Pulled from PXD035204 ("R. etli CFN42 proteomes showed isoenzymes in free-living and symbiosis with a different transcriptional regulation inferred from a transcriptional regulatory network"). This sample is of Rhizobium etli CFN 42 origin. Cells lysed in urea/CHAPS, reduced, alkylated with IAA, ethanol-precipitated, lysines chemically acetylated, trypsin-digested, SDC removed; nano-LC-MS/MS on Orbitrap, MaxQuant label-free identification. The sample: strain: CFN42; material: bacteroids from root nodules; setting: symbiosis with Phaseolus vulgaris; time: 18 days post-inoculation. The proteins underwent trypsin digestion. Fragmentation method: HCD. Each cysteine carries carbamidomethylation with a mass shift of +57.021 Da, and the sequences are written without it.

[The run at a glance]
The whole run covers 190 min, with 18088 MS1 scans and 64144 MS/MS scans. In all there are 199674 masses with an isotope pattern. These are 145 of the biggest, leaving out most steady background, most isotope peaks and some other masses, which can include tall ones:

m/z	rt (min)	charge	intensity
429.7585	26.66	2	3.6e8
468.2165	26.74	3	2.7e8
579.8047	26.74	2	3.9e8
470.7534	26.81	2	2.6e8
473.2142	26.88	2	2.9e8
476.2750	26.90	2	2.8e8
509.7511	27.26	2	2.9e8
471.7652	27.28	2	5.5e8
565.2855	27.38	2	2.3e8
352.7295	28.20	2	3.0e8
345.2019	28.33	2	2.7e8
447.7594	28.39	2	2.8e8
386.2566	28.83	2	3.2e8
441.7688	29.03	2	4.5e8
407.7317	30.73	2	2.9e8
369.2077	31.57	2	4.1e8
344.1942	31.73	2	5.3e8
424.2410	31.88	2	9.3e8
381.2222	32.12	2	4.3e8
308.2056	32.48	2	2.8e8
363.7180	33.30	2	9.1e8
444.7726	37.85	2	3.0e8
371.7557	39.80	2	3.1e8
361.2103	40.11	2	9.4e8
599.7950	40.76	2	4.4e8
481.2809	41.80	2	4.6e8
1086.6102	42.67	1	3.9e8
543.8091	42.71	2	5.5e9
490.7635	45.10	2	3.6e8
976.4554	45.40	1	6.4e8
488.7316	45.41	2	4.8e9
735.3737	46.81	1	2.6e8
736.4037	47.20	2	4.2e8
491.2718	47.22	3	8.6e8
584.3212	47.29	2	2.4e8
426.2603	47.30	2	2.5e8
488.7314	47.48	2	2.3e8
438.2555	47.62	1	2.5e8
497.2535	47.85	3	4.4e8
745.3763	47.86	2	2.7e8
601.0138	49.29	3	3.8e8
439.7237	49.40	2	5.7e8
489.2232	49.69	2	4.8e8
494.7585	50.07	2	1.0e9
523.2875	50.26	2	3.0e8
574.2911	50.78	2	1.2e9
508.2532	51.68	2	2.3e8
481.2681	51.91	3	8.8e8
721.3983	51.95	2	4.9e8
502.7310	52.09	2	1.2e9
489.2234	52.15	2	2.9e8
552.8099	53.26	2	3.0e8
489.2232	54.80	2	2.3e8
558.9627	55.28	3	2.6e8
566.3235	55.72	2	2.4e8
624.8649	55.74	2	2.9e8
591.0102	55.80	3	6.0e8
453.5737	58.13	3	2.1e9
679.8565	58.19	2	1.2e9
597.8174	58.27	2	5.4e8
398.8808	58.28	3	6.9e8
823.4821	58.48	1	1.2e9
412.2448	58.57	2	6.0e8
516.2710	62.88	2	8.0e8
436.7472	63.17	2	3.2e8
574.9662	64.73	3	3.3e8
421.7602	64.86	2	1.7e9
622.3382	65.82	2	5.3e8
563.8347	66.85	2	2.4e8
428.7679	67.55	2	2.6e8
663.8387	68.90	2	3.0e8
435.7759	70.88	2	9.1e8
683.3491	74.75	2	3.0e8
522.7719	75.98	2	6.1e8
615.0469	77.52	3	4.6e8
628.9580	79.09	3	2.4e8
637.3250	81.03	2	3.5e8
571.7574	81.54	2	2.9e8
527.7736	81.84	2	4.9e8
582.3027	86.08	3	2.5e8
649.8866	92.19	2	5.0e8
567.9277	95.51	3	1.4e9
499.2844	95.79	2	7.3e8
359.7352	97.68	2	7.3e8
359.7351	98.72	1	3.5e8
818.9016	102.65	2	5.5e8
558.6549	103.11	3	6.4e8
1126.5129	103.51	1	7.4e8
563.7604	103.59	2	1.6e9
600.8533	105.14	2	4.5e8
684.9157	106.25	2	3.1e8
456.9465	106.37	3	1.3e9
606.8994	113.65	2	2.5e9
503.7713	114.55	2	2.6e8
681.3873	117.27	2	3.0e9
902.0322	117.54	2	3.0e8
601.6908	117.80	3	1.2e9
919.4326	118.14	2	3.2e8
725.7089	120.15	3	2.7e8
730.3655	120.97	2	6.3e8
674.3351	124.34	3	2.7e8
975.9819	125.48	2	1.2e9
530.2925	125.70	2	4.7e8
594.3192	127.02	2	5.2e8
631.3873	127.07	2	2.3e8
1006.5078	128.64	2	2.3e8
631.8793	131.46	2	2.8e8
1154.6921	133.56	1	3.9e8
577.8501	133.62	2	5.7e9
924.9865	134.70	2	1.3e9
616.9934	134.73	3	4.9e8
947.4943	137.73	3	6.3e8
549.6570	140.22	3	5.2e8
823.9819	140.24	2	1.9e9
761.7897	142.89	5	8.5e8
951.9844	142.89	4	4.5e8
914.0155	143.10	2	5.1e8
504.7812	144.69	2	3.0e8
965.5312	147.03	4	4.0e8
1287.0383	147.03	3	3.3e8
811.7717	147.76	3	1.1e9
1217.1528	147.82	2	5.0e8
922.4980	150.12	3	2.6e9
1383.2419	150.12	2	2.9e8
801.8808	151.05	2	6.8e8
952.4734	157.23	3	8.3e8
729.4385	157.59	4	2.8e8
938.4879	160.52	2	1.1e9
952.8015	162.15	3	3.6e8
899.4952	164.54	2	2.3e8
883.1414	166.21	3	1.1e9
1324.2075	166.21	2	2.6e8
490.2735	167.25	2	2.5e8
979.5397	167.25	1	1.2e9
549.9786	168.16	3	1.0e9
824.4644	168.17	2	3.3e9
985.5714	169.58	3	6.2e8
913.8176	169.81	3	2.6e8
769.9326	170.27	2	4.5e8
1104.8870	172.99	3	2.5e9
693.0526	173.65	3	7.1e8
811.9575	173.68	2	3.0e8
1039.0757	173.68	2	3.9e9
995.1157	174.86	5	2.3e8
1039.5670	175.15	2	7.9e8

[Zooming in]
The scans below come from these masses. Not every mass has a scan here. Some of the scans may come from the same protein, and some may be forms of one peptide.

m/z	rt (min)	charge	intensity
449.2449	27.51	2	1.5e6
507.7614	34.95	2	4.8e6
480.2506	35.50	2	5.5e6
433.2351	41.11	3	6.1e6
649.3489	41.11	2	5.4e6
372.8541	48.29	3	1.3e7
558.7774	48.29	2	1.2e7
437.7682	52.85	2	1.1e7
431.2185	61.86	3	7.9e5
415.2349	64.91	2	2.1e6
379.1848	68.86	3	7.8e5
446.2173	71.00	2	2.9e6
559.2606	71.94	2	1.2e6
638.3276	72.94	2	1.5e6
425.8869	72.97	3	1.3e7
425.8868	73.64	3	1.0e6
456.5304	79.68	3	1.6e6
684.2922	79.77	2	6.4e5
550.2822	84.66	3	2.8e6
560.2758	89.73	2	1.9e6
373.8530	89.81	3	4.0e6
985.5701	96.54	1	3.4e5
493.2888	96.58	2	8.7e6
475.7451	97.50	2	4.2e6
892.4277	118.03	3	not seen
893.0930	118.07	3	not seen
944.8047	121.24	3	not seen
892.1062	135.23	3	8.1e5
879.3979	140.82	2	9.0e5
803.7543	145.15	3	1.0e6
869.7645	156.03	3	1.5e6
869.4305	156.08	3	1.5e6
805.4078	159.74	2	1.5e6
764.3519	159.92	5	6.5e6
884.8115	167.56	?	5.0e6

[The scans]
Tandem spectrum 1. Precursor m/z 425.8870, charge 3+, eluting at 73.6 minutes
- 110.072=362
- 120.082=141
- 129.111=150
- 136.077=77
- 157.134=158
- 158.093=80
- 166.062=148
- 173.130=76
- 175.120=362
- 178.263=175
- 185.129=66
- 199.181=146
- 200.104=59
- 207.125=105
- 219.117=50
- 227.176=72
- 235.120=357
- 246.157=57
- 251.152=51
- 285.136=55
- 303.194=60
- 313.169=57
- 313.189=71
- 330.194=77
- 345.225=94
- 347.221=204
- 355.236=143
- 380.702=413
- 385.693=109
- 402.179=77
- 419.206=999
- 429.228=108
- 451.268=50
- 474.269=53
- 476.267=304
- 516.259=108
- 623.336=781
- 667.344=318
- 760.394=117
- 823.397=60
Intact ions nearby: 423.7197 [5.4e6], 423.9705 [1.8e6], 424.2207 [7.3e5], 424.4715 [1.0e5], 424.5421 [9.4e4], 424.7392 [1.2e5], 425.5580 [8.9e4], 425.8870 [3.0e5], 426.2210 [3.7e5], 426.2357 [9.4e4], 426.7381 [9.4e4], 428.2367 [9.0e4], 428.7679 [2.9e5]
Sequence: RFDPHFMAVR
Chance of being right: 0.99
Competing matches: none
Interpreted peaks:
- 110.072: imm. H
- 120.082: imm. F
- 158.093: y1-NH3+
- 175.120: y1+
- 207.125: int(PH-CO)
- 235.120: int(PH)
- 285.136: int(HF)
- 345.225: y3+
- 380.702: y6++
- 402.179: b3-NH3+
- 419.206: b3+
- 429.228: y7++
- 476.267: y4+
- 516.259: b4+
- 623.336: y5+
- 760.394: y6+

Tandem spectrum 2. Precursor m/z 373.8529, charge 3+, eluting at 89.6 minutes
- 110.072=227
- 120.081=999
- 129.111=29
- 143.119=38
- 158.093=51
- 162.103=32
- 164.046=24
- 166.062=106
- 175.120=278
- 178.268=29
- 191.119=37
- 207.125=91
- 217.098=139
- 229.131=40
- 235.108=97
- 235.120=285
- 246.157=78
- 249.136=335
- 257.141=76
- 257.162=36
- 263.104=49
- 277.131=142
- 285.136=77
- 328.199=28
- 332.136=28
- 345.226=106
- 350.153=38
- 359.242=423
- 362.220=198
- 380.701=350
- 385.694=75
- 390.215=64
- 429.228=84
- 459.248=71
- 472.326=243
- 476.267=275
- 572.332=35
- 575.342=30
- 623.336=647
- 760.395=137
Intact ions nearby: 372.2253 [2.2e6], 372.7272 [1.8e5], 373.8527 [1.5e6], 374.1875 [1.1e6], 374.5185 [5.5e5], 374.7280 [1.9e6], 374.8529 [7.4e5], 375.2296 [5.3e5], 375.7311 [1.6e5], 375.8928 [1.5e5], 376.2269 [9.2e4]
Compared with scan 1, this peptide measures about 156.10 Da lighter. Recurring here: scan 1's y1+, y3+, y4+, y5+, y6+, y6++ and y7++. Shifted by that mass: that scan's b3+ to 263.104 (b2+ here).
Sequence: FDPHFMAVR
Chance of being right: 0.99
Competing matches: none
Interpreted peaks:
- 110.072: imm. H
- 120.081: imm. F
- 158.093: y1-NH3+
- 175.120: y1+
- 207.125: int(PH-CO)
- 235.108: a2+
- 235.120: int(PH)
- 257.141: int(HF-CO)
- 257.162: y2-NH3+
- 263.104: b2+
- 285.136: int(HF)
- 328.199: y3-NH3+
- 345.226: y3+
- 350.153: int(FMA)
- 380.701: y6++
- 429.228: y7++
- 476.267: y4+
- 623.336: y5+
- 760.395: y6+

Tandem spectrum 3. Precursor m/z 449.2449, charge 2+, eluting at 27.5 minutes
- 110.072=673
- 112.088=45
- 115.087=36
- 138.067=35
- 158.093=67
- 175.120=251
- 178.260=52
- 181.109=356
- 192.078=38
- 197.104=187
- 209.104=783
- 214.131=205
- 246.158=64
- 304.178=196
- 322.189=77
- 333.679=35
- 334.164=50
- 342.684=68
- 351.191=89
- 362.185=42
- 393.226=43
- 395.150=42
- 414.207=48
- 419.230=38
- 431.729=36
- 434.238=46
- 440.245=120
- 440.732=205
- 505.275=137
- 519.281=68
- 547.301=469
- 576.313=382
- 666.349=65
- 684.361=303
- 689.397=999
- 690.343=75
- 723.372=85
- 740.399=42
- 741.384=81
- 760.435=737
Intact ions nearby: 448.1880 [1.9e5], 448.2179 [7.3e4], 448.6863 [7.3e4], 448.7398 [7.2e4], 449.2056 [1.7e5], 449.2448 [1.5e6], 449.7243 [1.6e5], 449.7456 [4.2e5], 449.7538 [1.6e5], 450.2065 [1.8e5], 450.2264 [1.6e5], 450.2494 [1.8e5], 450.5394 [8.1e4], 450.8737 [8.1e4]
Sequence: GRHPAFGR
Chance of being right: 0.99
Competing matches: none
Interpreted peaks:
- 110.072: imm. H
- 112.088: imm. R-NH3
- 158.093: y1-NH3+
- 175.120: y1+
- 197.104: b2-NH3+
- 214.131: b2+
- 333.679: b6++
- 334.164: b3-NH3+
- 342.684: y6++
- 351.191: b3+
- 440.245: p-H2O++
- 440.732: p-NH3++
- 519.281: b5+
- 547.301: y5+
- 666.349: b6+
- 684.361: y6+
- 723.372: b7+
Likely interfering peptide: HALAASATR (2+), giving b2+ 209.104, b3+ 322.189, b4+ 393.226, y4+ 434.238, y5+ 505.275, y6+ 576.313, y7+ 689.397, y8+ 760.435

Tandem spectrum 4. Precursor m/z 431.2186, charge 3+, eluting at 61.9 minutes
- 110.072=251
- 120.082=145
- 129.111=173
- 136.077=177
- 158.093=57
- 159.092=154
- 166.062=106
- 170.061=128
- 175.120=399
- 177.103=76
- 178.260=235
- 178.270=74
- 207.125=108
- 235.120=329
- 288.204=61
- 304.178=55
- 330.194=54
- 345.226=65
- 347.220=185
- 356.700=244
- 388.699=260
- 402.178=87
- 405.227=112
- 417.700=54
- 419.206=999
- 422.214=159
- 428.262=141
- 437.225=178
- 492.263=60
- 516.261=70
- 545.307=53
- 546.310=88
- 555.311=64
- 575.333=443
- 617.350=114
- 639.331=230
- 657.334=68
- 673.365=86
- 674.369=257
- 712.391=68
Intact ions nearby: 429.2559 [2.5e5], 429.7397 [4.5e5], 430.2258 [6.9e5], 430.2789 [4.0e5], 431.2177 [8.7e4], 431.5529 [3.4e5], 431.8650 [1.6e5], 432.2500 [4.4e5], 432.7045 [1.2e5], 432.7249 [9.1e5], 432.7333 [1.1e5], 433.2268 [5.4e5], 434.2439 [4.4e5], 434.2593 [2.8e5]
Relative to scan 1, this peptide measures about 15.99 Da heavier. Recurring here: that scan's b3+, b4+, y1+ and y3+. Moved by the same mass, divided by the ion's charge: scan 1's y4+ to 492.263, y5+ to 639.331, y6++ to 388.699, y7++ to 437.225.
Sequence: RFDPHFM[+15.9949]AVR
Chance of being right: 0.99
Competing matches: none
Interpreted peaks:
- 110.072: imm. H
- 120.082: imm. F
- 158.093: y1-NH3+
- 175.120: y1+
- 207.125: int(PH-CO)
- 235.120: int(PH)
- 304.178: b2+
- 345.226: y3+
- 356.700: y6-CH4SO++
- 388.699: y6++
- 402.178: b3-NH3+
- 405.227: y7-CH4SO++
- 419.206: b3+
- 428.262: y4-CH4SO+
- 437.225: y7++
- 492.263: y4+
- 516.261: b4+
- 575.333: y5-CH4SO+
- 639.331: y5+
- 712.391: y6-CH4SO+

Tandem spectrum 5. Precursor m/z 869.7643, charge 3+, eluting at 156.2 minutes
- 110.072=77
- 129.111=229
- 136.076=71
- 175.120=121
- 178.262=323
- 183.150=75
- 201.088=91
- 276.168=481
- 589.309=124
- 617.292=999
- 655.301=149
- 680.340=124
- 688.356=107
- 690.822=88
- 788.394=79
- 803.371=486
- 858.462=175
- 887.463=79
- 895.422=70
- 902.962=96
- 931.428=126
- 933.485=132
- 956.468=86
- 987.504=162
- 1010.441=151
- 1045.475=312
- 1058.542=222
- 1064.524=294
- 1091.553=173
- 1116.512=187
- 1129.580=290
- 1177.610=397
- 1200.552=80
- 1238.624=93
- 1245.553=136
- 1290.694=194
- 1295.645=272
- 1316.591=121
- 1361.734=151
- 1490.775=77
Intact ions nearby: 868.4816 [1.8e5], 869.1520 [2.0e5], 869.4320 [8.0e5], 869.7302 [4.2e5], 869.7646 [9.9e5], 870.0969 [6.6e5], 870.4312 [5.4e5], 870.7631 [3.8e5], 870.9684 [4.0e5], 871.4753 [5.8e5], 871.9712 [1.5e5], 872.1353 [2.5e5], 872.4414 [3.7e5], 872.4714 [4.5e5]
Sequence: AALDATHPGVMLLAEANQWPEDTR selected as M+1
Chance of being right: 0.99
Competing matches: none
Interpreted peaks:
- 110.072: imm. H
- 175.120: y1+
- 201.088: int(AE)
- 276.168: y2+
- 589.309: b12++
- 617.292: y5+
- 680.340: b7+
- 803.371: y6+
- 931.428: y7+
- 933.485: b10+
- 1045.475: y8+
- 1064.524: b11+
- 1116.512: y9+
- 1177.610: b12+
- 1245.553: y10+
- 1290.694: b13+
- 1316.591: y11+
- 1361.734: b14+
- 1490.775: b15+

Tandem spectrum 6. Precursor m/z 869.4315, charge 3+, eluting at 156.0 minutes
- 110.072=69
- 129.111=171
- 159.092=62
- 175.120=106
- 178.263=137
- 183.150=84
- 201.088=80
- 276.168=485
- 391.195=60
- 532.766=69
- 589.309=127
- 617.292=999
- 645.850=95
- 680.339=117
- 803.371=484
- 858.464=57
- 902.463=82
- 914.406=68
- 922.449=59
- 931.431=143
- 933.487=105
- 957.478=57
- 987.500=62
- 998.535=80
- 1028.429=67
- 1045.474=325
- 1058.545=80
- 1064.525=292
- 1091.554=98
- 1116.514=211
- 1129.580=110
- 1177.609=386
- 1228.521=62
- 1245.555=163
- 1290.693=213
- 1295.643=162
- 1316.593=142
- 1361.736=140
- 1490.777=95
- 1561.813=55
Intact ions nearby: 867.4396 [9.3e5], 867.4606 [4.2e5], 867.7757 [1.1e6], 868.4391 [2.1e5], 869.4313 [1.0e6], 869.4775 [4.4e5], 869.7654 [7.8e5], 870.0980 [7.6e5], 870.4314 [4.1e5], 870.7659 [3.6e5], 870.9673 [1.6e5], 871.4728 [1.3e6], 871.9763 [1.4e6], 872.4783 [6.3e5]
Sequence: AALDATHPGVMLLAEANQWPEDTR
Chance of being right: 0.99
Competing matches: none
Interpreted peaks:
- 110.072: imm. H
- 159.092: imm. W
- 175.120: y1+
- 201.088: int(AE)
- 276.168: y2+
- 391.195: y3+
- 532.766: b11++
- 589.309: b12++
- 617.292: y5+
- 645.850: b13++
- 680.339: b7+
- 803.371: y6+
- 902.463: b18++
- 914.406: y7-NH3+
- 931.431: y7+
- 933.487: b10+
- 1045.474: y8+
- 1064.525: b11+
- 1116.514: y9+
- 1177.609: b12+
- 1228.521: y10-NH3+
- 1245.555: y10+
- 1290.693: b13+
- 1316.593: y11+
- 1361.736: b14+
- 1490.777: b15+
- 1561.813: b16+

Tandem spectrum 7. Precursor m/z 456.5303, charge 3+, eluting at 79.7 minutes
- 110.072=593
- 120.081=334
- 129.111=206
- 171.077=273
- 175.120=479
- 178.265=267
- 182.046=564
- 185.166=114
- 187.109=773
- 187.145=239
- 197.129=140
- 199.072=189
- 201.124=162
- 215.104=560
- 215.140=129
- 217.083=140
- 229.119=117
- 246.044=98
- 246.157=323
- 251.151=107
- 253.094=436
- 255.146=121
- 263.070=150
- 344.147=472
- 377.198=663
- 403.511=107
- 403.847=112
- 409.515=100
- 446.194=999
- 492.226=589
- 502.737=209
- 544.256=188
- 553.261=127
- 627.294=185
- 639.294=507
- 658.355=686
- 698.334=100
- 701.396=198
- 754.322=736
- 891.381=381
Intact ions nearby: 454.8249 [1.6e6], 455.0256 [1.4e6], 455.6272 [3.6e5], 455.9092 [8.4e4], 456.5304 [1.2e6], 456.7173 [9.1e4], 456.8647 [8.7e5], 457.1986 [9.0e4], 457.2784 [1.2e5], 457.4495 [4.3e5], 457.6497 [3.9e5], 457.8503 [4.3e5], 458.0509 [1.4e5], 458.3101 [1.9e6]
Sequence: DM[+15.9949]TIHDFDMAR
Chance of being right: 0.99
Competing matches: none
Interpreted peaks:
- 110.072: imm. H
- 120.081: imm. F
- 175.120: y1+
- 187.145: int(TI-CO)
- 197.129: int(TI-H2O)
- 199.072: b2-CH4SO+
- 215.140: int(TI)
- 246.157: y2+
- 251.151: int(IH)
- 253.094: int(HD)
- 263.070: b2+
- 377.198: y3+
- 446.194: y7++
- 492.226: y4+
- 502.737: y8++
- 544.256: y9-H2O++
- 553.261: y9++
- 639.294: y5+
- 754.322: y6+
- 891.381: y7+

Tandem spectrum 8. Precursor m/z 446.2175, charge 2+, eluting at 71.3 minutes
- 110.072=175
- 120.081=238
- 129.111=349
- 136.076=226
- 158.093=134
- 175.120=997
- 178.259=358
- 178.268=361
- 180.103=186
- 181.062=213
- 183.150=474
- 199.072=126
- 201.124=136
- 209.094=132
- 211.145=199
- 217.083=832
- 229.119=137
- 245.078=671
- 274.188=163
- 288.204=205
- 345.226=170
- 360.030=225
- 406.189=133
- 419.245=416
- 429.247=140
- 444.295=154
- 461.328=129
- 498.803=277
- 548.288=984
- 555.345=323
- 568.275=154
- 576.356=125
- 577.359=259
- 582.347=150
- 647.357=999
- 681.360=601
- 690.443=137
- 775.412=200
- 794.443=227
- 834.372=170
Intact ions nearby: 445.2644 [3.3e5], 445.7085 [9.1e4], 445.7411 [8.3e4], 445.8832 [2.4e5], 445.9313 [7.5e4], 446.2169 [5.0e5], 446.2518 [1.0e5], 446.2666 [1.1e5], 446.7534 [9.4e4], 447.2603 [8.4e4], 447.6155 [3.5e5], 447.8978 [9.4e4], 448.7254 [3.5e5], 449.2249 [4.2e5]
Sequence: DEVEMLR
Chance of being right: 0.98
Competing matches: none
Interpreted peaks:
- 158.093: y1-NH3+
- 175.120: y1+
- 201.124: int(EV-CO)
- 217.083: a2+
- 229.119: int(EV)
- 245.078: b2+
- 288.204: y2+
- 419.245: y3+
- 548.288: y4+
- 647.357: y5+

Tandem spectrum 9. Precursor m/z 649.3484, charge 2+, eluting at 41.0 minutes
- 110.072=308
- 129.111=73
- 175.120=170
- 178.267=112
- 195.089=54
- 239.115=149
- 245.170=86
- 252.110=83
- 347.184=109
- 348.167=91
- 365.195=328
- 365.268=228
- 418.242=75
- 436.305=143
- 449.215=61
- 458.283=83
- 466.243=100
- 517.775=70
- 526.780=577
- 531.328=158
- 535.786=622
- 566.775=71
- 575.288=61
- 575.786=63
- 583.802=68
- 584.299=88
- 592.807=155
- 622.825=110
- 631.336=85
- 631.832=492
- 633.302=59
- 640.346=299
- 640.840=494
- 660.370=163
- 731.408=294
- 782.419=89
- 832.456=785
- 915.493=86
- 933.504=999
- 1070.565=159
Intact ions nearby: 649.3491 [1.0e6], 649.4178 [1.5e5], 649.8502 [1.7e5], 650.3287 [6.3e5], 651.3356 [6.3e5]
Sequence: LNHTTAELTAAR
Chance of being right: 0.99
Competing matches: none
Interpreted peaks:
- 110.072: imm. H
- 175.120: y1+
- 239.115: int(HT)
- 252.110: int(NH)
- 347.184: b3-H2O+
- 348.167: b3-NH3+
- 365.195: b3+
- 418.242: y4+
- 449.215: b4-NH3+
- 466.243: b4+
- 517.775: b10-H2O++
- 526.780: b10++
- 531.328: y5+
- 535.786: y10++
- 583.802: y11-H2O++
- 584.299: y11-NH3++
- 592.807: y11++
- 640.346: p-H2O++
- 640.840: p-NH3++
- 660.370: y6+
- 731.408: y7+
- 832.456: y8+
- 915.493: y9-H2O+
- 933.504: y9+
- 1070.565: y10+

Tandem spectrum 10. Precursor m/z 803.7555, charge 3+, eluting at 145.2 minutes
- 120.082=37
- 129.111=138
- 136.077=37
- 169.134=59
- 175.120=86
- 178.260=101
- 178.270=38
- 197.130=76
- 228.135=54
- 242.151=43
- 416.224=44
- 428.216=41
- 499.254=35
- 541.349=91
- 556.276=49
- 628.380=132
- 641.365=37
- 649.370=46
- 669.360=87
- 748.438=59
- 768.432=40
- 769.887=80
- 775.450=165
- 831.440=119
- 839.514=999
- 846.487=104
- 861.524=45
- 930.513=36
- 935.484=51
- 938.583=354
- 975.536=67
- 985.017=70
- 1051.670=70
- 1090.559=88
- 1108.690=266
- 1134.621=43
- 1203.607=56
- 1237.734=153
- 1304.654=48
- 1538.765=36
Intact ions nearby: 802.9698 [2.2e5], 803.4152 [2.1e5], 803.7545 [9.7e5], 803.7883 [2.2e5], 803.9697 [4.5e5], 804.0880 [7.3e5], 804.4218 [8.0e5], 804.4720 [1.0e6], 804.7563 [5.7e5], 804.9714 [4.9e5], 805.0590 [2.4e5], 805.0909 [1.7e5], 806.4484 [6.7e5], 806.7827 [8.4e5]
Sequence: LGELHVVLSGENADEAFSPVVAR
Chance of being right: 0.99
Competing matches: none
Interpreted peaks:
- 120.082: imm. F
- 175.120: y1+
- 541.349: y5+
- 628.380: y6+
- 649.370: b6+
- 748.438: b7+
- 775.450: y7+
- 846.487: y8+
- 861.524: b8+
- 975.536: y9+
- 1090.559: y10+
- 1134.621: b11+

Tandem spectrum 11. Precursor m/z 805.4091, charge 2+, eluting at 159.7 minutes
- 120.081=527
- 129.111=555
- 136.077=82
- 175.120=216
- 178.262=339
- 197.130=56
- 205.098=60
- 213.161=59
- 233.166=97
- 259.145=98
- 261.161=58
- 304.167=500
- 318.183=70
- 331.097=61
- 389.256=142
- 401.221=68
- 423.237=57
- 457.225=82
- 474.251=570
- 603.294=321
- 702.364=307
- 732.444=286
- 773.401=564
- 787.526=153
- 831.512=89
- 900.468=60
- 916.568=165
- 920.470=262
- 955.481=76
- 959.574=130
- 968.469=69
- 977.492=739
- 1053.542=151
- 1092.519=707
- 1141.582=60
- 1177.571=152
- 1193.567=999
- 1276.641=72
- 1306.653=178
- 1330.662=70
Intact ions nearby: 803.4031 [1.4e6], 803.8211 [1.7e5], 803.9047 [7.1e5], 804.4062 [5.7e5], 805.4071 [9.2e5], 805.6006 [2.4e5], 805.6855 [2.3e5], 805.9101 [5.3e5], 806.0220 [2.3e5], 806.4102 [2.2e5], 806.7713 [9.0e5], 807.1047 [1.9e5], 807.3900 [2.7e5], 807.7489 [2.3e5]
Sequence: VGFLTDGFAVEPMAR
Chance of being right: 0.99
Competing matches: none
Interpreted peaks:
- 120.081: imm. F
- 175.120: y1+
- 205.098: int(GF)
- 233.166: int(FL-CO)
- 261.161: int(FL)
- 304.167: b3+
- 318.183: int(GFL)
- 457.225: y4-NH3+
- 474.251: y4+
- 603.294: y5+
- 702.364: y6+
- 773.401: y7+
- 920.470: y8+
- 977.492: y9+
- 1092.519: y10+
- 1193.567: y11+
- 1306.653: y12+

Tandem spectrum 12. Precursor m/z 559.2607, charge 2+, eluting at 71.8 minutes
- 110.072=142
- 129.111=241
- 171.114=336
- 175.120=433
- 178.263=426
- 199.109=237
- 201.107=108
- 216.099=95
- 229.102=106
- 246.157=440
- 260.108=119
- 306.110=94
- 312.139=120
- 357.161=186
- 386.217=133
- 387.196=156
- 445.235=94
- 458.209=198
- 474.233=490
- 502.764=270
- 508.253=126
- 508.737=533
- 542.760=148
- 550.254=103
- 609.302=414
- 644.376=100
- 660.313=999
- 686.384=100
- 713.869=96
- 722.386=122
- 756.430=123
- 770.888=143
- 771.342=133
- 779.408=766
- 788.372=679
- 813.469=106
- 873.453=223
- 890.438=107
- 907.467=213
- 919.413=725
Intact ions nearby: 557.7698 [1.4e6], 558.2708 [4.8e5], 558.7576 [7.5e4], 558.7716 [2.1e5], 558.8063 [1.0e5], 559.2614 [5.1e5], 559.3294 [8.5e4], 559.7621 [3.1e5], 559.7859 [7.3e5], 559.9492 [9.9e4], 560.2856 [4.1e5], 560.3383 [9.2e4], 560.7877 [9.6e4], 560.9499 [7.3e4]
Sequence: TPMQWSPDR
Chance of being right: 0.99
Competing matches: none
Interpreted peaks:
- 171.114: a2+
- 175.120: y1+
- 199.109: b2+
- 201.107: int(PM-CO)
- 229.102: int(PM)
- 260.108: int(MQ)
- 312.139: b3-H2O+
- 357.161: int(PMQ)
- 387.196: y3+
- 458.209: b4+
- 474.233: y4+
- 508.737: y8++
- 550.254: p-H2O++
- 660.313: y5+
- 771.342: y6-NH3+
- 788.372: y6+
- 919.413: y7+
Likely interfering peptide: NPQGITFDAR (2+), giving y2+ 246.157, y4+ 508.253, y5+ 609.302, y6+ 722.386, y7+ 779.408, y8+ 907.467

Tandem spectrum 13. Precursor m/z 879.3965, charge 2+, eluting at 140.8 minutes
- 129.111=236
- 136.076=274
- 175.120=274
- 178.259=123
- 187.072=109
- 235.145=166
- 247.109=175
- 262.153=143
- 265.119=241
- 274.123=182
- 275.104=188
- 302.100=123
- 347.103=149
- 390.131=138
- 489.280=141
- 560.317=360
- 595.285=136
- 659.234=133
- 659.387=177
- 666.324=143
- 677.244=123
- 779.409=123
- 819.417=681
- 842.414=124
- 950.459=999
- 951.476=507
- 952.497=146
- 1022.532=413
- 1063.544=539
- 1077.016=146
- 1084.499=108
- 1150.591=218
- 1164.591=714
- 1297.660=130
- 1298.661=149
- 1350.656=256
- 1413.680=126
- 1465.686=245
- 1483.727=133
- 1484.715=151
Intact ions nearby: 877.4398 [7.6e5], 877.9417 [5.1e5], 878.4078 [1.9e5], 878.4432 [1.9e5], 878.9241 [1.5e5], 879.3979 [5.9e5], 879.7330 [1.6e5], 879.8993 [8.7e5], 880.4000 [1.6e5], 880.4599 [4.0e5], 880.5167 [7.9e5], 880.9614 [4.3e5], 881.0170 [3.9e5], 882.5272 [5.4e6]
Sequence: EYDGETLMCVANLSR
Chance of being right: 0.99
Competing matches: none
Interpreted peaks:
- 136.076: imm. Y
- 175.120: y1+
- 187.072: int(GE)
- 262.153: y2+
- 265.119: a2+
- 275.104: b2-H2O+
- 302.100: int(DGE)
- 390.131: b3-H2O+
- 489.280: y4+
- 560.317: y5+
- 659.387: y6+
- 677.244: b6-H2O+
- 819.417: y7+
- 950.459: y8+
- 1063.544: y9+
- 1164.591: y10+
- 1350.656: y12+
- 1465.686: y13+

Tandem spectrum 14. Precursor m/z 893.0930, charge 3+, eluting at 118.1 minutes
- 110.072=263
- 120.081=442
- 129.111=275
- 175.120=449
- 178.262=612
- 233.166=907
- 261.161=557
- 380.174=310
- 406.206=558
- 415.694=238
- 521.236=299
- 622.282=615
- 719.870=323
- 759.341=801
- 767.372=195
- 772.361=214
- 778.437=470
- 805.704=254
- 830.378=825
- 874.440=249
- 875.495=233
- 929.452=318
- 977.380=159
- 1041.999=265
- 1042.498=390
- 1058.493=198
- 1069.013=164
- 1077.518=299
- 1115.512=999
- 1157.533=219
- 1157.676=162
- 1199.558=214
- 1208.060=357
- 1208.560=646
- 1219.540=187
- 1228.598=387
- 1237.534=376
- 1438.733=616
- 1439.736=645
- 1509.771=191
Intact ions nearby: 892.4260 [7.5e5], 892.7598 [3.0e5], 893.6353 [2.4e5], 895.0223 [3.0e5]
Sequence: FLTCAGYDHTAPLLGEVAHTDSSGR selected as M+2
Chance of being right: 0.99
Competing matches: none
Interpreted peaks:
- 110.072: imm. H
- 120.081: imm. F
- 175.120: y1+
- 233.166: a2+
- 261.161: b2+
- 380.174: y7++
- 406.206: y4+
- 415.694: y8++
- 521.236: y5+
- 622.282: y6+
- 719.870: y14++
- 759.341: y7+
- 805.704: y23+++
- 830.378: y8+
- 874.440: y17++
- 929.452: y9+
- 1041.999: y20++
- 1042.498: y20++ isotope
- 1058.493: y10+
- 1069.013: b20-H2O++
- 1077.518: y21++
- 1115.512: y11+
- 1157.533: y22++
- 1208.060: y23++
- 1208.560: y23++ isotope
- 1228.598: y12+
- 1237.534: b11+
- 1438.733: y14+
- 1439.736: y14+ isotope
- 1509.771: y15+

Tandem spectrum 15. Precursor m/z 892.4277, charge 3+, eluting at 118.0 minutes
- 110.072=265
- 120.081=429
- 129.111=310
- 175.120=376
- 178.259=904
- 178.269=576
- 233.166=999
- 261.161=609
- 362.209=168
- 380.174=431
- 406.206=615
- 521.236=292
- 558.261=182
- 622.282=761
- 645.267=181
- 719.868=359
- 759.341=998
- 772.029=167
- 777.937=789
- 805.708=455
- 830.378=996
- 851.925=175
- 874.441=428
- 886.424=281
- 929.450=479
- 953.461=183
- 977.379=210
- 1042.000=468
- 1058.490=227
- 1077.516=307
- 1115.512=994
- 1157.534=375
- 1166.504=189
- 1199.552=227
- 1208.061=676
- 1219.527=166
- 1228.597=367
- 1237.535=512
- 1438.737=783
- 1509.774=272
Sequence: FLTCAGYDHTAPLLGEVAHTDSSGR
Chance of being right: 0.99
Competing matches: none
Interpreted peaks:
- 110.072: imm. H
- 120.081: imm. F
- 175.120: y1+
- 233.166: a2+
- 261.161: b2+
- 362.209: b3+
- 380.174: y7++
- 406.206: y4+
- 521.236: y5+
- 558.261: y11++
- 622.282: y6+
- 719.868: y14++
- 759.341: y7+
- 772.029: y22+++
- 805.708: y23+++
- 830.378: y8+
- 874.441: y17++
- 886.424: p-H2O+++
- 929.450: y9+
- 1042.000: y20++
- 1058.490: y10+
- 1077.516: y21++
- 1115.512: y11+
- 1157.534: y22++
- 1166.504: b10+
- 1199.552: y23-NH3++
- 1208.061: y23++
- 1219.527: b11-H2O+
- 1228.597: y12+
- 1237.535: b11+
- 1438.737: y14+
- 1509.774: y15+

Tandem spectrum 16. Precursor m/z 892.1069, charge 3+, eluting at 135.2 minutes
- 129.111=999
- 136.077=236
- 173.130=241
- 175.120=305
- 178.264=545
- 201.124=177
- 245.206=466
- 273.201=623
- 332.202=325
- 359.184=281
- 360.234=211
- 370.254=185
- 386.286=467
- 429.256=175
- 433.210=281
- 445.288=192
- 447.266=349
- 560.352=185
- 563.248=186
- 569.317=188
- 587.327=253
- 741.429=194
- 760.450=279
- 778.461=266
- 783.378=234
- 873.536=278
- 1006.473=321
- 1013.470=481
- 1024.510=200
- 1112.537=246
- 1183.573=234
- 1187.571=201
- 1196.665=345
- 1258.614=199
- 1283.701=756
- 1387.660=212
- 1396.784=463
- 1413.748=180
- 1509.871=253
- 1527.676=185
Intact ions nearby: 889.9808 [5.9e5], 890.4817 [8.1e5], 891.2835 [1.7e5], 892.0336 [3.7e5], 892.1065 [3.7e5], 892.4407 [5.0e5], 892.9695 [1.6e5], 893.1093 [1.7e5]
Sequence: SLSYLVATAQLDNDAVTEHENEVR
Chance of being right: 0.90
Competing matches: none
Interpreted peaks:
- 136.077: imm. Y
- 173.130: a2+
- 175.120: y1+
- 201.124: b2+
- 433.210: b4-H2O+
- 783.378: y6+
- 1006.473: y18++
- 1013.470: y8+
- 1112.537: y9+
- 1183.573: y10+
- 1527.676: y13+

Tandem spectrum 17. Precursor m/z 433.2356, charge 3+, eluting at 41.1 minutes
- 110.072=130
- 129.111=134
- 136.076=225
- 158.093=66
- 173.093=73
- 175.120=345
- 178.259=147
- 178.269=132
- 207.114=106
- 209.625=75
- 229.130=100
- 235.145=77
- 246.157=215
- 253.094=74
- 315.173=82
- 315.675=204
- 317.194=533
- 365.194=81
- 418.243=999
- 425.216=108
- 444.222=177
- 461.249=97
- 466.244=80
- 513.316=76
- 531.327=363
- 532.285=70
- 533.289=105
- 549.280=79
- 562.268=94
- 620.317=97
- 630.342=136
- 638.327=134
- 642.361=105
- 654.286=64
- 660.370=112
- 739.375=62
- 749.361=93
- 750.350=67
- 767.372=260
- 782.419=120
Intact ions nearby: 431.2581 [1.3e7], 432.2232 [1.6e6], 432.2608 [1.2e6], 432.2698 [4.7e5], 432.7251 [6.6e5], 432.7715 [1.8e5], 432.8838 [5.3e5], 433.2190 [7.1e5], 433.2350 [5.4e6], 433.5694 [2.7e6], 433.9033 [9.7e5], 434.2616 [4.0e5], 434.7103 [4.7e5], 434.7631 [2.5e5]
Same neutral mass as scan 9, in a different charge state and at about the same time. The peaks in common include that scan's b3+, b4+, y1+, y4+, y5+ and y6+.
Sequence: LNHTTAELTAAR
Chance of being right: 0.99
Competing matches: none
Interpreted peaks:
- 110.072: imm. H
- 158.093: y1-NH3+
- 173.093: int(TA)
- 175.120: y1+
- 209.625: y4++
- 229.130: y2-NH3+
- 246.157: y2+
- 317.194: y3+
- 365.194: b3+
- 418.243: y4+
- 466.244: b4+
- 513.316: y5-H2O+
- 531.327: y5+
- 549.280: b5-H2O+
- 620.317: b6-H2O+
- 638.327: b6+
- 642.361: y6-H2O+
- 660.370: y6+
- 739.375: a7+
- 749.361: b7-H2O+
- 750.350: b7-NH3+
- 767.372: b7+

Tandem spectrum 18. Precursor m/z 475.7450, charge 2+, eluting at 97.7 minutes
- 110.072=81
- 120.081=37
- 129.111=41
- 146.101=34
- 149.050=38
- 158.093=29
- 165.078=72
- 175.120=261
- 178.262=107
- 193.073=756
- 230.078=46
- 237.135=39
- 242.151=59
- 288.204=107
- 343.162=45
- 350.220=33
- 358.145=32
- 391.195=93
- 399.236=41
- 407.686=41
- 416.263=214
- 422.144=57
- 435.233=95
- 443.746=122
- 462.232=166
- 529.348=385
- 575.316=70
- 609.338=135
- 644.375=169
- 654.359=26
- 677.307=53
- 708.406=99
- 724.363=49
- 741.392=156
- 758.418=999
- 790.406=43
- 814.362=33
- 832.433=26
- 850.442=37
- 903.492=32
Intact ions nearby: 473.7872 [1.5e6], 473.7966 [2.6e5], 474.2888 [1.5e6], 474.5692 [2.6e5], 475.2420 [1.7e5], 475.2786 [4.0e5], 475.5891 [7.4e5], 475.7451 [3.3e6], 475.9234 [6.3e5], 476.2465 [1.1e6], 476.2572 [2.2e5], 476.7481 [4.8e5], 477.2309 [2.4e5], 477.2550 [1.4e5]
Sequence: none found

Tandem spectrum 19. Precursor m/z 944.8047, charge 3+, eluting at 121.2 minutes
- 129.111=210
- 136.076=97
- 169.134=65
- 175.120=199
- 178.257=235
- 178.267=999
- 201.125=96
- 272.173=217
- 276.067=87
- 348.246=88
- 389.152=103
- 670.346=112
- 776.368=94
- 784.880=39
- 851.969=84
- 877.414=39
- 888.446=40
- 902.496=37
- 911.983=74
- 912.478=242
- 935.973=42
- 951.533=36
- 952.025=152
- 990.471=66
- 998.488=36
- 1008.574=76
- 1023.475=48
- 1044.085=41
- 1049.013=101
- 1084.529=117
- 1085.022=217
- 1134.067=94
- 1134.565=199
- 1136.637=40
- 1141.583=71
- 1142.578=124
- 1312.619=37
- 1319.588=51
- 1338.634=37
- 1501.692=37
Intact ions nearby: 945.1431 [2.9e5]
Sequence: SLSYLVATAQLDNDAVTEHENEVRR selected as M+2
Chance of being right: 0.90
Competing matches: none
Interpreted peaks:
- 136.076: imm. Y
- 175.120: y1+
- 201.125: b2+
- 670.346: y11++
- 776.368: y13-NH3++
- 784.880: y13++
- 998.488: y17++
- 1049.013: y18++
- 1084.529: y19++
- 1085.022: y19++ isotope
- 1134.067: y20++
- 1134.565: y20++ isotope

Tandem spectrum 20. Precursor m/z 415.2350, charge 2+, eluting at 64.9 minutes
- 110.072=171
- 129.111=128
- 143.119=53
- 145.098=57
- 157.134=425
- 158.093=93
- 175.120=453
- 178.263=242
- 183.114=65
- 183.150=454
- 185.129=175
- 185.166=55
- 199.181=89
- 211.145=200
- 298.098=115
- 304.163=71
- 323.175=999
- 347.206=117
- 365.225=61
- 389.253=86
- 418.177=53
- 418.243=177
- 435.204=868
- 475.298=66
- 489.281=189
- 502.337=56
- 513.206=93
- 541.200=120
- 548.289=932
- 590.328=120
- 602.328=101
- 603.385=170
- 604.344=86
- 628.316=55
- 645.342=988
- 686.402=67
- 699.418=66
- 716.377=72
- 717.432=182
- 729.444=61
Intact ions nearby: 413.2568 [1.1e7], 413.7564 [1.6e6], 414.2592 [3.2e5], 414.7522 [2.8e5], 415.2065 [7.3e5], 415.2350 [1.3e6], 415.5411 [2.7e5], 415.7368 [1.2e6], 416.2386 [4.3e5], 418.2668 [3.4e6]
Sequence: LAPLMER
Chance of being right: 0.99
Competing matches: none
Interpreted peaks:
- 157.134: a2+
- 158.093: y1-NH3+
- 175.120: y1+
- 183.150: int(PL-CO)
- 185.129: b2+
- 211.145: int(PL)
- 304.163: y2+
- 323.175: y5++
- 418.177: y3-NH3+
- 435.204: y3+
- 548.289: y4+
- 628.316: y5-NH3+
- 645.342: y5+
- 716.377: y6+

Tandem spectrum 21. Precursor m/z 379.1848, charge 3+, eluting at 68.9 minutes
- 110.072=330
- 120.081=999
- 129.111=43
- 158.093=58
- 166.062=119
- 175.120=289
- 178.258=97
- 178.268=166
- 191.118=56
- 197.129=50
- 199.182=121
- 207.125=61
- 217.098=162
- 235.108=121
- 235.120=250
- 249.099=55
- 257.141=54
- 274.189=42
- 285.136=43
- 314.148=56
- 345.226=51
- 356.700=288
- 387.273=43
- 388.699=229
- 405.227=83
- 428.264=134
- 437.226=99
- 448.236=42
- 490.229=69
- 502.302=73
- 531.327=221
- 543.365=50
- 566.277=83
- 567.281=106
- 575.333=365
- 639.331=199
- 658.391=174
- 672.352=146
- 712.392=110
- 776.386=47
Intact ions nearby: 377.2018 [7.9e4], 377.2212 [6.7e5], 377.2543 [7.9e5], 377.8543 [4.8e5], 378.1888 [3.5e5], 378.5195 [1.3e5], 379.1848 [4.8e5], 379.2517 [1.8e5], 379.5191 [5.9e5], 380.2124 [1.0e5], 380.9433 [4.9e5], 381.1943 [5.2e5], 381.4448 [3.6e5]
Against scan 2, this peptide measures about 16.00 Da heavier. The peaks in common include scan 2's y1+ and y3+. Shifted by that mass, divided by the ion's charge: scan 2's y5+ to 639.331, y6+ to 776.386, y6++ to 388.699, y7++ to 437.226.
Sequence: FDPHFM[+15.9949]AVR
Chance of being right: 0.99
Competing matches: none
Interpreted peaks:
- 110.072: imm. H
- 120.081: imm. F
- 158.093: y1-NH3+
- 175.120: y1+
- 207.125: int(PH-CO)
- 235.108: a2+
- 235.120: int(PH)
- 257.141: int(HF-CO)
- 274.189: y2+
- 285.136: int(HF)
- 345.226: y3+
- 356.700: y6-CH4SO++
- 388.699: y6++
- 405.227: y7-CH4SO++
- 428.264: y4-CH4SO+
- 437.226: y7++
- 575.333: y5-CH4SO+
- 639.331: y5+
- 712.392: y6-CH4SO+
- 776.386: y6+

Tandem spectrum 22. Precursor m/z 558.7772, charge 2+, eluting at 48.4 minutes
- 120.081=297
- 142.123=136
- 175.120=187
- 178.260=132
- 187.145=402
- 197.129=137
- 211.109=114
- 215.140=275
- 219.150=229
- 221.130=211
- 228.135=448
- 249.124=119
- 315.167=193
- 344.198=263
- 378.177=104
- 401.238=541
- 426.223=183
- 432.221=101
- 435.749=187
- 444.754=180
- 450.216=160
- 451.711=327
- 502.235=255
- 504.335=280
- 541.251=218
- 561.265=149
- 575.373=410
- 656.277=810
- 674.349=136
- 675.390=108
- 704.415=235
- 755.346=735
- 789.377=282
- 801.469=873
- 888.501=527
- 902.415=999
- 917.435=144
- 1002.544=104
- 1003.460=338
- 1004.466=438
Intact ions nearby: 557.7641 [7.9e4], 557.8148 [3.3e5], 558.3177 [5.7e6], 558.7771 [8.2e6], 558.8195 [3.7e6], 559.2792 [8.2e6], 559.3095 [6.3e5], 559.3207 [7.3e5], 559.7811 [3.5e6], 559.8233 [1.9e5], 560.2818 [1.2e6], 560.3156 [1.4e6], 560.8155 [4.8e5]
Sequence: ITFVDDNHR
Chance of being right: 0.99
Competing matches: none
Interpreted peaks:
- 120.081: imm. F
- 175.120: y1+
- 187.145: a2+
- 197.129: b2-H2O+
- 215.140: b2+
- 221.130: int(TF-CO)
- 249.124: int(TF)
- 344.198: b3-H2O+
- 378.177: y6++
- 426.223: y3+
- 451.711: y7++
- 502.235: y8++
- 541.251: y4+
- 656.277: y5+
- 755.346: y6+
- 902.415: y7+
- 1003.460: y8+
Likely interfering peptide: ISQDLEEAGR (2+), giving y4+ 432.221, y5+ 561.265, y6+ 674.349, y7+ 789.377, y8+ 917.435, y9+ 1004.466

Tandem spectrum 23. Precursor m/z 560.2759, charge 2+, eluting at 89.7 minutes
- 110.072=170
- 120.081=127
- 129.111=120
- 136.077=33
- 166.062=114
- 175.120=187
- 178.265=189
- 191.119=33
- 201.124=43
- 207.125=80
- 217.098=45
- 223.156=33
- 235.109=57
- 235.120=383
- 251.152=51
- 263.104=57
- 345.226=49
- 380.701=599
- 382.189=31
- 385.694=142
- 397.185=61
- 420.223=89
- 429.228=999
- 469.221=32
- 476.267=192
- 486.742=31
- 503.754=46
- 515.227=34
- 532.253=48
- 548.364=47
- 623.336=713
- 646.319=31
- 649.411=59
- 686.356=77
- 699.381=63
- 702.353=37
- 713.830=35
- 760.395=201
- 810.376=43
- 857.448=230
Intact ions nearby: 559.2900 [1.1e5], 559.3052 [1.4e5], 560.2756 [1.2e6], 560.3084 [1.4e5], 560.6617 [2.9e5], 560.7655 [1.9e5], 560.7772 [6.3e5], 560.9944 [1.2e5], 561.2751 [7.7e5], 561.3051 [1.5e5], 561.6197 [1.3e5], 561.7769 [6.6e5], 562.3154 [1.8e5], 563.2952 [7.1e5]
Same neutral mass as scan 2, at another charge and at about the same time. Recurring here: that scan's b2+, y1+, y3+, y4+, y5+, y6+, y6++ and y7++.
Sequence: FDPHFMAVR
Chance of being right: 0.99
Competing matches: none
Interpreted peaks:
- 110.072: imm. H
- 120.081: imm. F
- 175.120: y1+
- 207.125: int(PH-CO)
- 235.109: a2+
- 235.120: int(PH)
- 263.104: b2+
- 345.226: y3+
- 380.701: y6++
- 382.189: int(PHF)
- 429.228: y7++
- 476.267: y4+
- 486.742: y8++
- 623.336: y5+
- 760.395: y6+
- 857.448: y7+

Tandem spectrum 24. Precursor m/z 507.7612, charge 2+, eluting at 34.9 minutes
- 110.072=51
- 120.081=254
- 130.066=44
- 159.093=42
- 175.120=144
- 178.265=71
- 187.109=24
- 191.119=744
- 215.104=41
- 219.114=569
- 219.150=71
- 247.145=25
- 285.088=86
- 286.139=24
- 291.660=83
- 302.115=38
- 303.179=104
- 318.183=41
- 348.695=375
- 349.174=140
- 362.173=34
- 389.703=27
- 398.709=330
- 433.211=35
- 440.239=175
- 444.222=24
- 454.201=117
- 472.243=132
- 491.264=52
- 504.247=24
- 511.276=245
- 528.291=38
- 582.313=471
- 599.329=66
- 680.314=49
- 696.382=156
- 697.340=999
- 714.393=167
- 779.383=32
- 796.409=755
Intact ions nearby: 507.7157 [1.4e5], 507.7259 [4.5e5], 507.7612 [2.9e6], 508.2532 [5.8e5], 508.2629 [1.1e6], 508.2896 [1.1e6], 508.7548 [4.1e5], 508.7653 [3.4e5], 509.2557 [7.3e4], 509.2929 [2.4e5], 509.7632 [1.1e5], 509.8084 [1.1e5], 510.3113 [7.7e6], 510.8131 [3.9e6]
Sequence: AFVDAAHQR
Chance of being right: 0.99
Competing matches: none
Interpreted peaks:
- 110.072: imm. H
- 120.081: imm. F
- 175.120: y1+
- 187.109: int(VD-CO)
- 191.119: a2+
- 215.104: int(VD)
- 219.114: b2+
- 219.150: int(FV-CO)
- 247.145: int(FV)
- 286.139: int(VDA)
- 291.660: y5++
- 303.179: y2+
- 318.183: b3+
- 349.174: y6++
- 362.173: int(FVD)
- 389.703: y7-H2O++
- 398.709: y7++
- 433.211: b4+
- 440.239: y3+
- 472.243: y8++
- 504.247: b5+
- 511.276: y4+
- 582.313: y5+
- 680.314: y6-NH3+
- 697.340: y6+
- 779.383: y7-NH3+
- 796.409: y7+

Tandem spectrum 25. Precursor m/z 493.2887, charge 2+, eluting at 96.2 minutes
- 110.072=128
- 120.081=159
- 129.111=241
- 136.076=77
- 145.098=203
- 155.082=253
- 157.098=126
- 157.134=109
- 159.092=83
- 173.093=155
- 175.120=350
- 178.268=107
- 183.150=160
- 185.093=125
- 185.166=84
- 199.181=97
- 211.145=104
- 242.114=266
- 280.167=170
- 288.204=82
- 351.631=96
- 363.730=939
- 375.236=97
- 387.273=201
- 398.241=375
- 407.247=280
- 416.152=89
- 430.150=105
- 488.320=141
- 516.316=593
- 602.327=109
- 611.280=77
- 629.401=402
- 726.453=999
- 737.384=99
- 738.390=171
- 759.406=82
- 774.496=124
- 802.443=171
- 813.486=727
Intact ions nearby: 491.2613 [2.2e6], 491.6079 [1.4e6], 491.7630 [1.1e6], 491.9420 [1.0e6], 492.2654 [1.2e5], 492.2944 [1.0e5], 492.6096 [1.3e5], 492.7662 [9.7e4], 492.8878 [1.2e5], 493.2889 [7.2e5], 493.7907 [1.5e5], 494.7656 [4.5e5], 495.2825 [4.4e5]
Sequence: ATSPLEVLR
Chance of being right: 0.99
Competing matches: none
Interpreted peaks:
- 145.098: a2+
- 155.082: b2-H2O+
- 157.098: int(SP-CO)
- 173.093: b2+
- 175.120: y1+
- 183.150: int(PL-CO)
- 185.093: int(SP)
- 211.145: int(PL)
- 242.114: b3-H2O+
- 288.204: y2+
- 363.730: y6++
- 387.273: y3+
- 398.241: y7-H2O++
- 407.247: y7++
- 516.316: y4+
- 629.401: y5+
- 726.453: y6+
- 813.486: y7+

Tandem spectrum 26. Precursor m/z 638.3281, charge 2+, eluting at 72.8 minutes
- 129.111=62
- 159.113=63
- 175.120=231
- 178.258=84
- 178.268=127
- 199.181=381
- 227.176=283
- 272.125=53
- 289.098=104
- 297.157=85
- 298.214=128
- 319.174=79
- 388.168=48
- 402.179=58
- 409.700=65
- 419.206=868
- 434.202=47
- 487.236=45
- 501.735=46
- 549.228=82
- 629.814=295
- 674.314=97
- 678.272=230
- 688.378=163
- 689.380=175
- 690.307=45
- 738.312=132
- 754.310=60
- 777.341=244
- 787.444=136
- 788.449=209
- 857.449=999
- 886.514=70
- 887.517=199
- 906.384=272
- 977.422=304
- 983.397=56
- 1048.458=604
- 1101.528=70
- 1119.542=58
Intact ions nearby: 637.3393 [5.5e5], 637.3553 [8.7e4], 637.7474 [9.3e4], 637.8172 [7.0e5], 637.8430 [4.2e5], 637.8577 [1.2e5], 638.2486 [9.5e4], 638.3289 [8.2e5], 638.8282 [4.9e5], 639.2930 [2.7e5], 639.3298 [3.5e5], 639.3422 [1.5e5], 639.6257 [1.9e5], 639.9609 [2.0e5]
Compared with scan 23, the neutral mass is about 156.10 Da heavier. Recurring here: scan 23's y1+ and y7+. Moved by the same mass: scan 23's b2+ to 419.206 (b3+ here).
Sequence: RFDPHFMAVR
Chance of being right: 0.90
Competing matches: none
Interpreted peaks:
- 129.111: a1+
- 175.120: y1+
- 402.179: b3-NH3+
- 419.206: b3+
- 501.735: b8++
- 629.814: p-NH3++
- 857.449: y7+
- 1101.528: b9+
- 1119.542: y9+
Likely interfering peptide: LLAAEVEDDSGR (2+), giving b2+ 227.176, b3+ 298.214, y3+ 319.174, y4+ 434.202, y5+ 549.228, y6+ 678.272, y7+ 777.341, y8+ 906.384, y9+ 977.422, y10+ 1048.458

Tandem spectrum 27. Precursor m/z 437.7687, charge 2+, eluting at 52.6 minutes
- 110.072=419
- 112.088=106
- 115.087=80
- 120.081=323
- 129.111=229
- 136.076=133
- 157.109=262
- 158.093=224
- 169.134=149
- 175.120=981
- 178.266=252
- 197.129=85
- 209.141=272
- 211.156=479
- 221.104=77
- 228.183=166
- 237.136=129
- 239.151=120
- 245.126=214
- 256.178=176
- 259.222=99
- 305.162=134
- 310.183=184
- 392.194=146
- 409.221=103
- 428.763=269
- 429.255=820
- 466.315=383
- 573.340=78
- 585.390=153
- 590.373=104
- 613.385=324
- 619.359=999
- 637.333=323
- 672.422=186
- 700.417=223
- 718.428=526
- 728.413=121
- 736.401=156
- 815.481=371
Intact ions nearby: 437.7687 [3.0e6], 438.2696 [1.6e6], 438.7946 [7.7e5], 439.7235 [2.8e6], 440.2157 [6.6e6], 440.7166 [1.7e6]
Sequence: RVPIFSR
Chance of being right: 0.99
Competing matches: none
Interpreted peaks:
- 112.088: imm. R-NH3
- 120.081: imm. F
- 157.109: y1-H2O+
- 158.093: y1-NH3+
- 169.134: int(VP-CO)
- 175.120: y1+
- 197.129: int(VP)
- 228.183: a2+
- 239.151: b2-NH3+
- 245.126: y2-NH3+
- 256.178: b2+
- 310.183: y5++
- 392.194: y3-NH3+
- 409.221: y3+
- 428.763: p-H2O++
- 429.255: p-NH3++
- 466.315: b4+
- 585.390: a5+
- 613.385: b5+
- 619.359: y5+
- 672.422: a6+
- 700.417: b6+
- 718.428: y6+

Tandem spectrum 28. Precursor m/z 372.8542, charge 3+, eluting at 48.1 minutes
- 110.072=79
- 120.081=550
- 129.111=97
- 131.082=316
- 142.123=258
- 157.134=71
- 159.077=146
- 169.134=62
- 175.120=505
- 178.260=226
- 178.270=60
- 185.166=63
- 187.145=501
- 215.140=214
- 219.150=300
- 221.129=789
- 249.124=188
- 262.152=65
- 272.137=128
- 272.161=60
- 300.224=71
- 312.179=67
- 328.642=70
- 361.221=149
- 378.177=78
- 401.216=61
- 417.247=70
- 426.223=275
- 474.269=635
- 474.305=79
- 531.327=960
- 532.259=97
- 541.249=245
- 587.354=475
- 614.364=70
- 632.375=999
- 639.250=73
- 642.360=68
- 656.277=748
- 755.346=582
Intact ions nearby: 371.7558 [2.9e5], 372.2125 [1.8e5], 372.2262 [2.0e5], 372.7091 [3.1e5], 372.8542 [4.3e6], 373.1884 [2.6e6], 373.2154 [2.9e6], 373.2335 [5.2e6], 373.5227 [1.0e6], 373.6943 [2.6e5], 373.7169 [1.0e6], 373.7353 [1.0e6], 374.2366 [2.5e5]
Same neutral mass as scan 22, at another charge and at about the same time. Recurring here: scan 22's b2+, y1+, y3+, y4+, y5+, y6+ and y6++.
Sequence: ITFVDDNHR
Chance of being right: 0.99
Competing matches: none
Interpreted peaks:
- 110.072: imm. H
- 120.081: imm. F
- 175.120: y1+
- 187.145: a2+
- 215.140: b2+
- 312.179: y2+
- 328.642: y5++
- 378.177: y6++
- 426.223: y3+
- 541.249: y4+
- 639.250: y5-NH3+
- 656.277: y5+
- 755.346: y6+
Likely interfering peptide: LTGIVSR (2+), giving y2+ 262.152, b3+ 272.161, y3+ 361.221, y4+ 474.305, y5+ 531.327, y6+ 632.375

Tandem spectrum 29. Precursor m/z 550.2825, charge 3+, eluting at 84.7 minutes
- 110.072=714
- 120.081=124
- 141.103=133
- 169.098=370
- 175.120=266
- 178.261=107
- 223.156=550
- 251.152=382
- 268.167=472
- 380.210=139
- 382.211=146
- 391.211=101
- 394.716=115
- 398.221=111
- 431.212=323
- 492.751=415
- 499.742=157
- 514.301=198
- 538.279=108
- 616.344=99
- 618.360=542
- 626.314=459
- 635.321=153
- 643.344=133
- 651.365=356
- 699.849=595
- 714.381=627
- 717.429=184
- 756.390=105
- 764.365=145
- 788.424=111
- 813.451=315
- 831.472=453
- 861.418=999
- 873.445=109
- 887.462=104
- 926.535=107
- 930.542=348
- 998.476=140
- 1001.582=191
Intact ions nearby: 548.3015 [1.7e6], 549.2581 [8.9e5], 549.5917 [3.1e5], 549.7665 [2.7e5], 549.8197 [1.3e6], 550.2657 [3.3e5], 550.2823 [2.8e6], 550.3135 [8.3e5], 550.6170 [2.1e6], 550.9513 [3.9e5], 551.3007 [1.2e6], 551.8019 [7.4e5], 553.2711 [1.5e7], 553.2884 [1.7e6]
Sequence: HIFPGVHPEVEMTR
Chance of being right: 0.99
Competing matches: none
Interpreted peaks:
- 110.072: imm. H
- 120.081: imm. F
- 175.120: y1+
- 223.156: a2+
- 251.152: b2+
- 380.210: b3-H2O+
- 391.211: int(PGVH)
- 394.716: b7++
- 398.221: b3+
- 431.212: y7++
- 499.742: y8++
- 626.314: y11++
- 635.321: y5+
- 651.365: b6+
- 699.849: y12++
- 756.390: y13++
- 764.365: y6+
- 788.424: b7+
- 861.418: y7+
- 998.476: y8+

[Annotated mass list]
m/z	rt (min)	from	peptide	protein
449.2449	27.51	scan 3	GRHPAFGR	Maltokinase (Q2JZ20)
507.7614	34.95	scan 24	AFVDAAHQR	Maltokinase (Q2JZ20)
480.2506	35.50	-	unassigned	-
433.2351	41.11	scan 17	LNHTTAELTAAR	Transcriptional regulator protein (Q2K028)
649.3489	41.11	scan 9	LNHTTAELTAAR	Transcriptional regulator protein (Q2K028)
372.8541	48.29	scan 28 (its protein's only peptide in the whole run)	ITFVDDNHR	Hypothetical conserved protein (Q2KB04) (rests on one peptide)
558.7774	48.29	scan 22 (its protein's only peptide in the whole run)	ITFVDDNHR	Hypothetical conserved protein (Q2KB04) (rests on one peptide)
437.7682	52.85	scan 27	RVPIFSR	Transcriptional regulator protein (Q2K028)
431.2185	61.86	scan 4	RFDPHFM[+15.9949]AVR	idhA
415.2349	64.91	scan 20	LAPLMER	Maltokinase (Q2JZ20)
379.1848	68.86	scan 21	FDPHFM[+15.9949]AVR	idhA
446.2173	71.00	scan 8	DEVEMLR	Transcriptional regulator protein (Q2K028)
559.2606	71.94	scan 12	TPMQWSPDR	Maltokinase (Q2JZ20)
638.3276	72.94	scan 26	RFDPHFMAVR	idhA
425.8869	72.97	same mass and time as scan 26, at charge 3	RFDPHFMAVR	idhA
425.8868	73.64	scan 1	RFDPHFMAVR	idhA
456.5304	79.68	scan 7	DM[+15.9949]TIHDFDMAR	idhA
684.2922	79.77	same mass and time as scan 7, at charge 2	DM[+15.9949]TIHDFDMAR	idhA
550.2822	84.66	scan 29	HIFPGVHPEVEMTR	Maltokinase (Q2JZ20)
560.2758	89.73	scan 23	FDPHFMAVR	idhA
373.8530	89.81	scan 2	FDPHFMAVR	idhA
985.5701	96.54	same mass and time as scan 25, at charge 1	ATSPLEVLR	Transcriptional regulator protein (Q2K028)
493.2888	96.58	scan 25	ATSPLEVLR	Transcriptional regulator protein (Q2K028)
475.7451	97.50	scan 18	unassigned	-
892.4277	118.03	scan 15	FLTCAGYDHTAPLLGEVAHTDSSGR	Maltokinase (Q2JZ20)
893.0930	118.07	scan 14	FLTCAGYDHTAPLLGEVAHTDSSGR selected as M+2	Maltokinase (Q2JZ20)
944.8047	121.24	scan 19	SLSYLVATAQLDNDAVTEHENEVRR selected as M+2	Maltokinase (Q2JZ20)
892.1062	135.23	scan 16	SLSYLVATAQLDNDAVTEHENEVR	Maltokinase (Q2JZ20)
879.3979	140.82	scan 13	EYDGETLMCVANLSR	Maltokinase (Q2JZ20)
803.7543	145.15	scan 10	LGELHVVLSGENADEAFSPVVAR	Maltokinase (Q2JZ20)
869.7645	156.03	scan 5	AALDATHPGVMLLAEANQWPEDTR selected as M+1	Maltokinase (Q2JZ20)
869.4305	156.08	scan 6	AALDATHPGVMLLAEANQWPEDTR	Maltokinase (Q2JZ20)
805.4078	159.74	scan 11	VGFLTDGFAVEPMAR	Maltokinase (Q2JZ20)
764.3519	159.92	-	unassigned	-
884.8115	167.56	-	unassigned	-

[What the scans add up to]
- Scans 1, 2, 4, 7, 21, 23 and 26: 3 peptides of Myo-inositol 2-dehydrogenase protein (idhA, Q2K5F0). These scans cover residues 123-132 and 170-180 of its 330 residues.
- Scans 3, 5, 6, 10, 11, 12, 13, 14, 15, 16, 19, 20, 24 and 29: 12 peptides of Maltokinase (RHE_PF00276, Q2JZ20). These scans cover residues 92-100, 238-261, 353-359, 402-410, 461-468, 487-501, 677-691, 754-792, 852-874 and 988-1012 of its 1093 residues.
- Scans 8, 9, 17, 25 and 27: 4 peptides of Transcriptional regulator protein (RHE_PE00034, Q2K028). These scans cover residues 5-18, 99-107 and 135-146 of its 155 residues.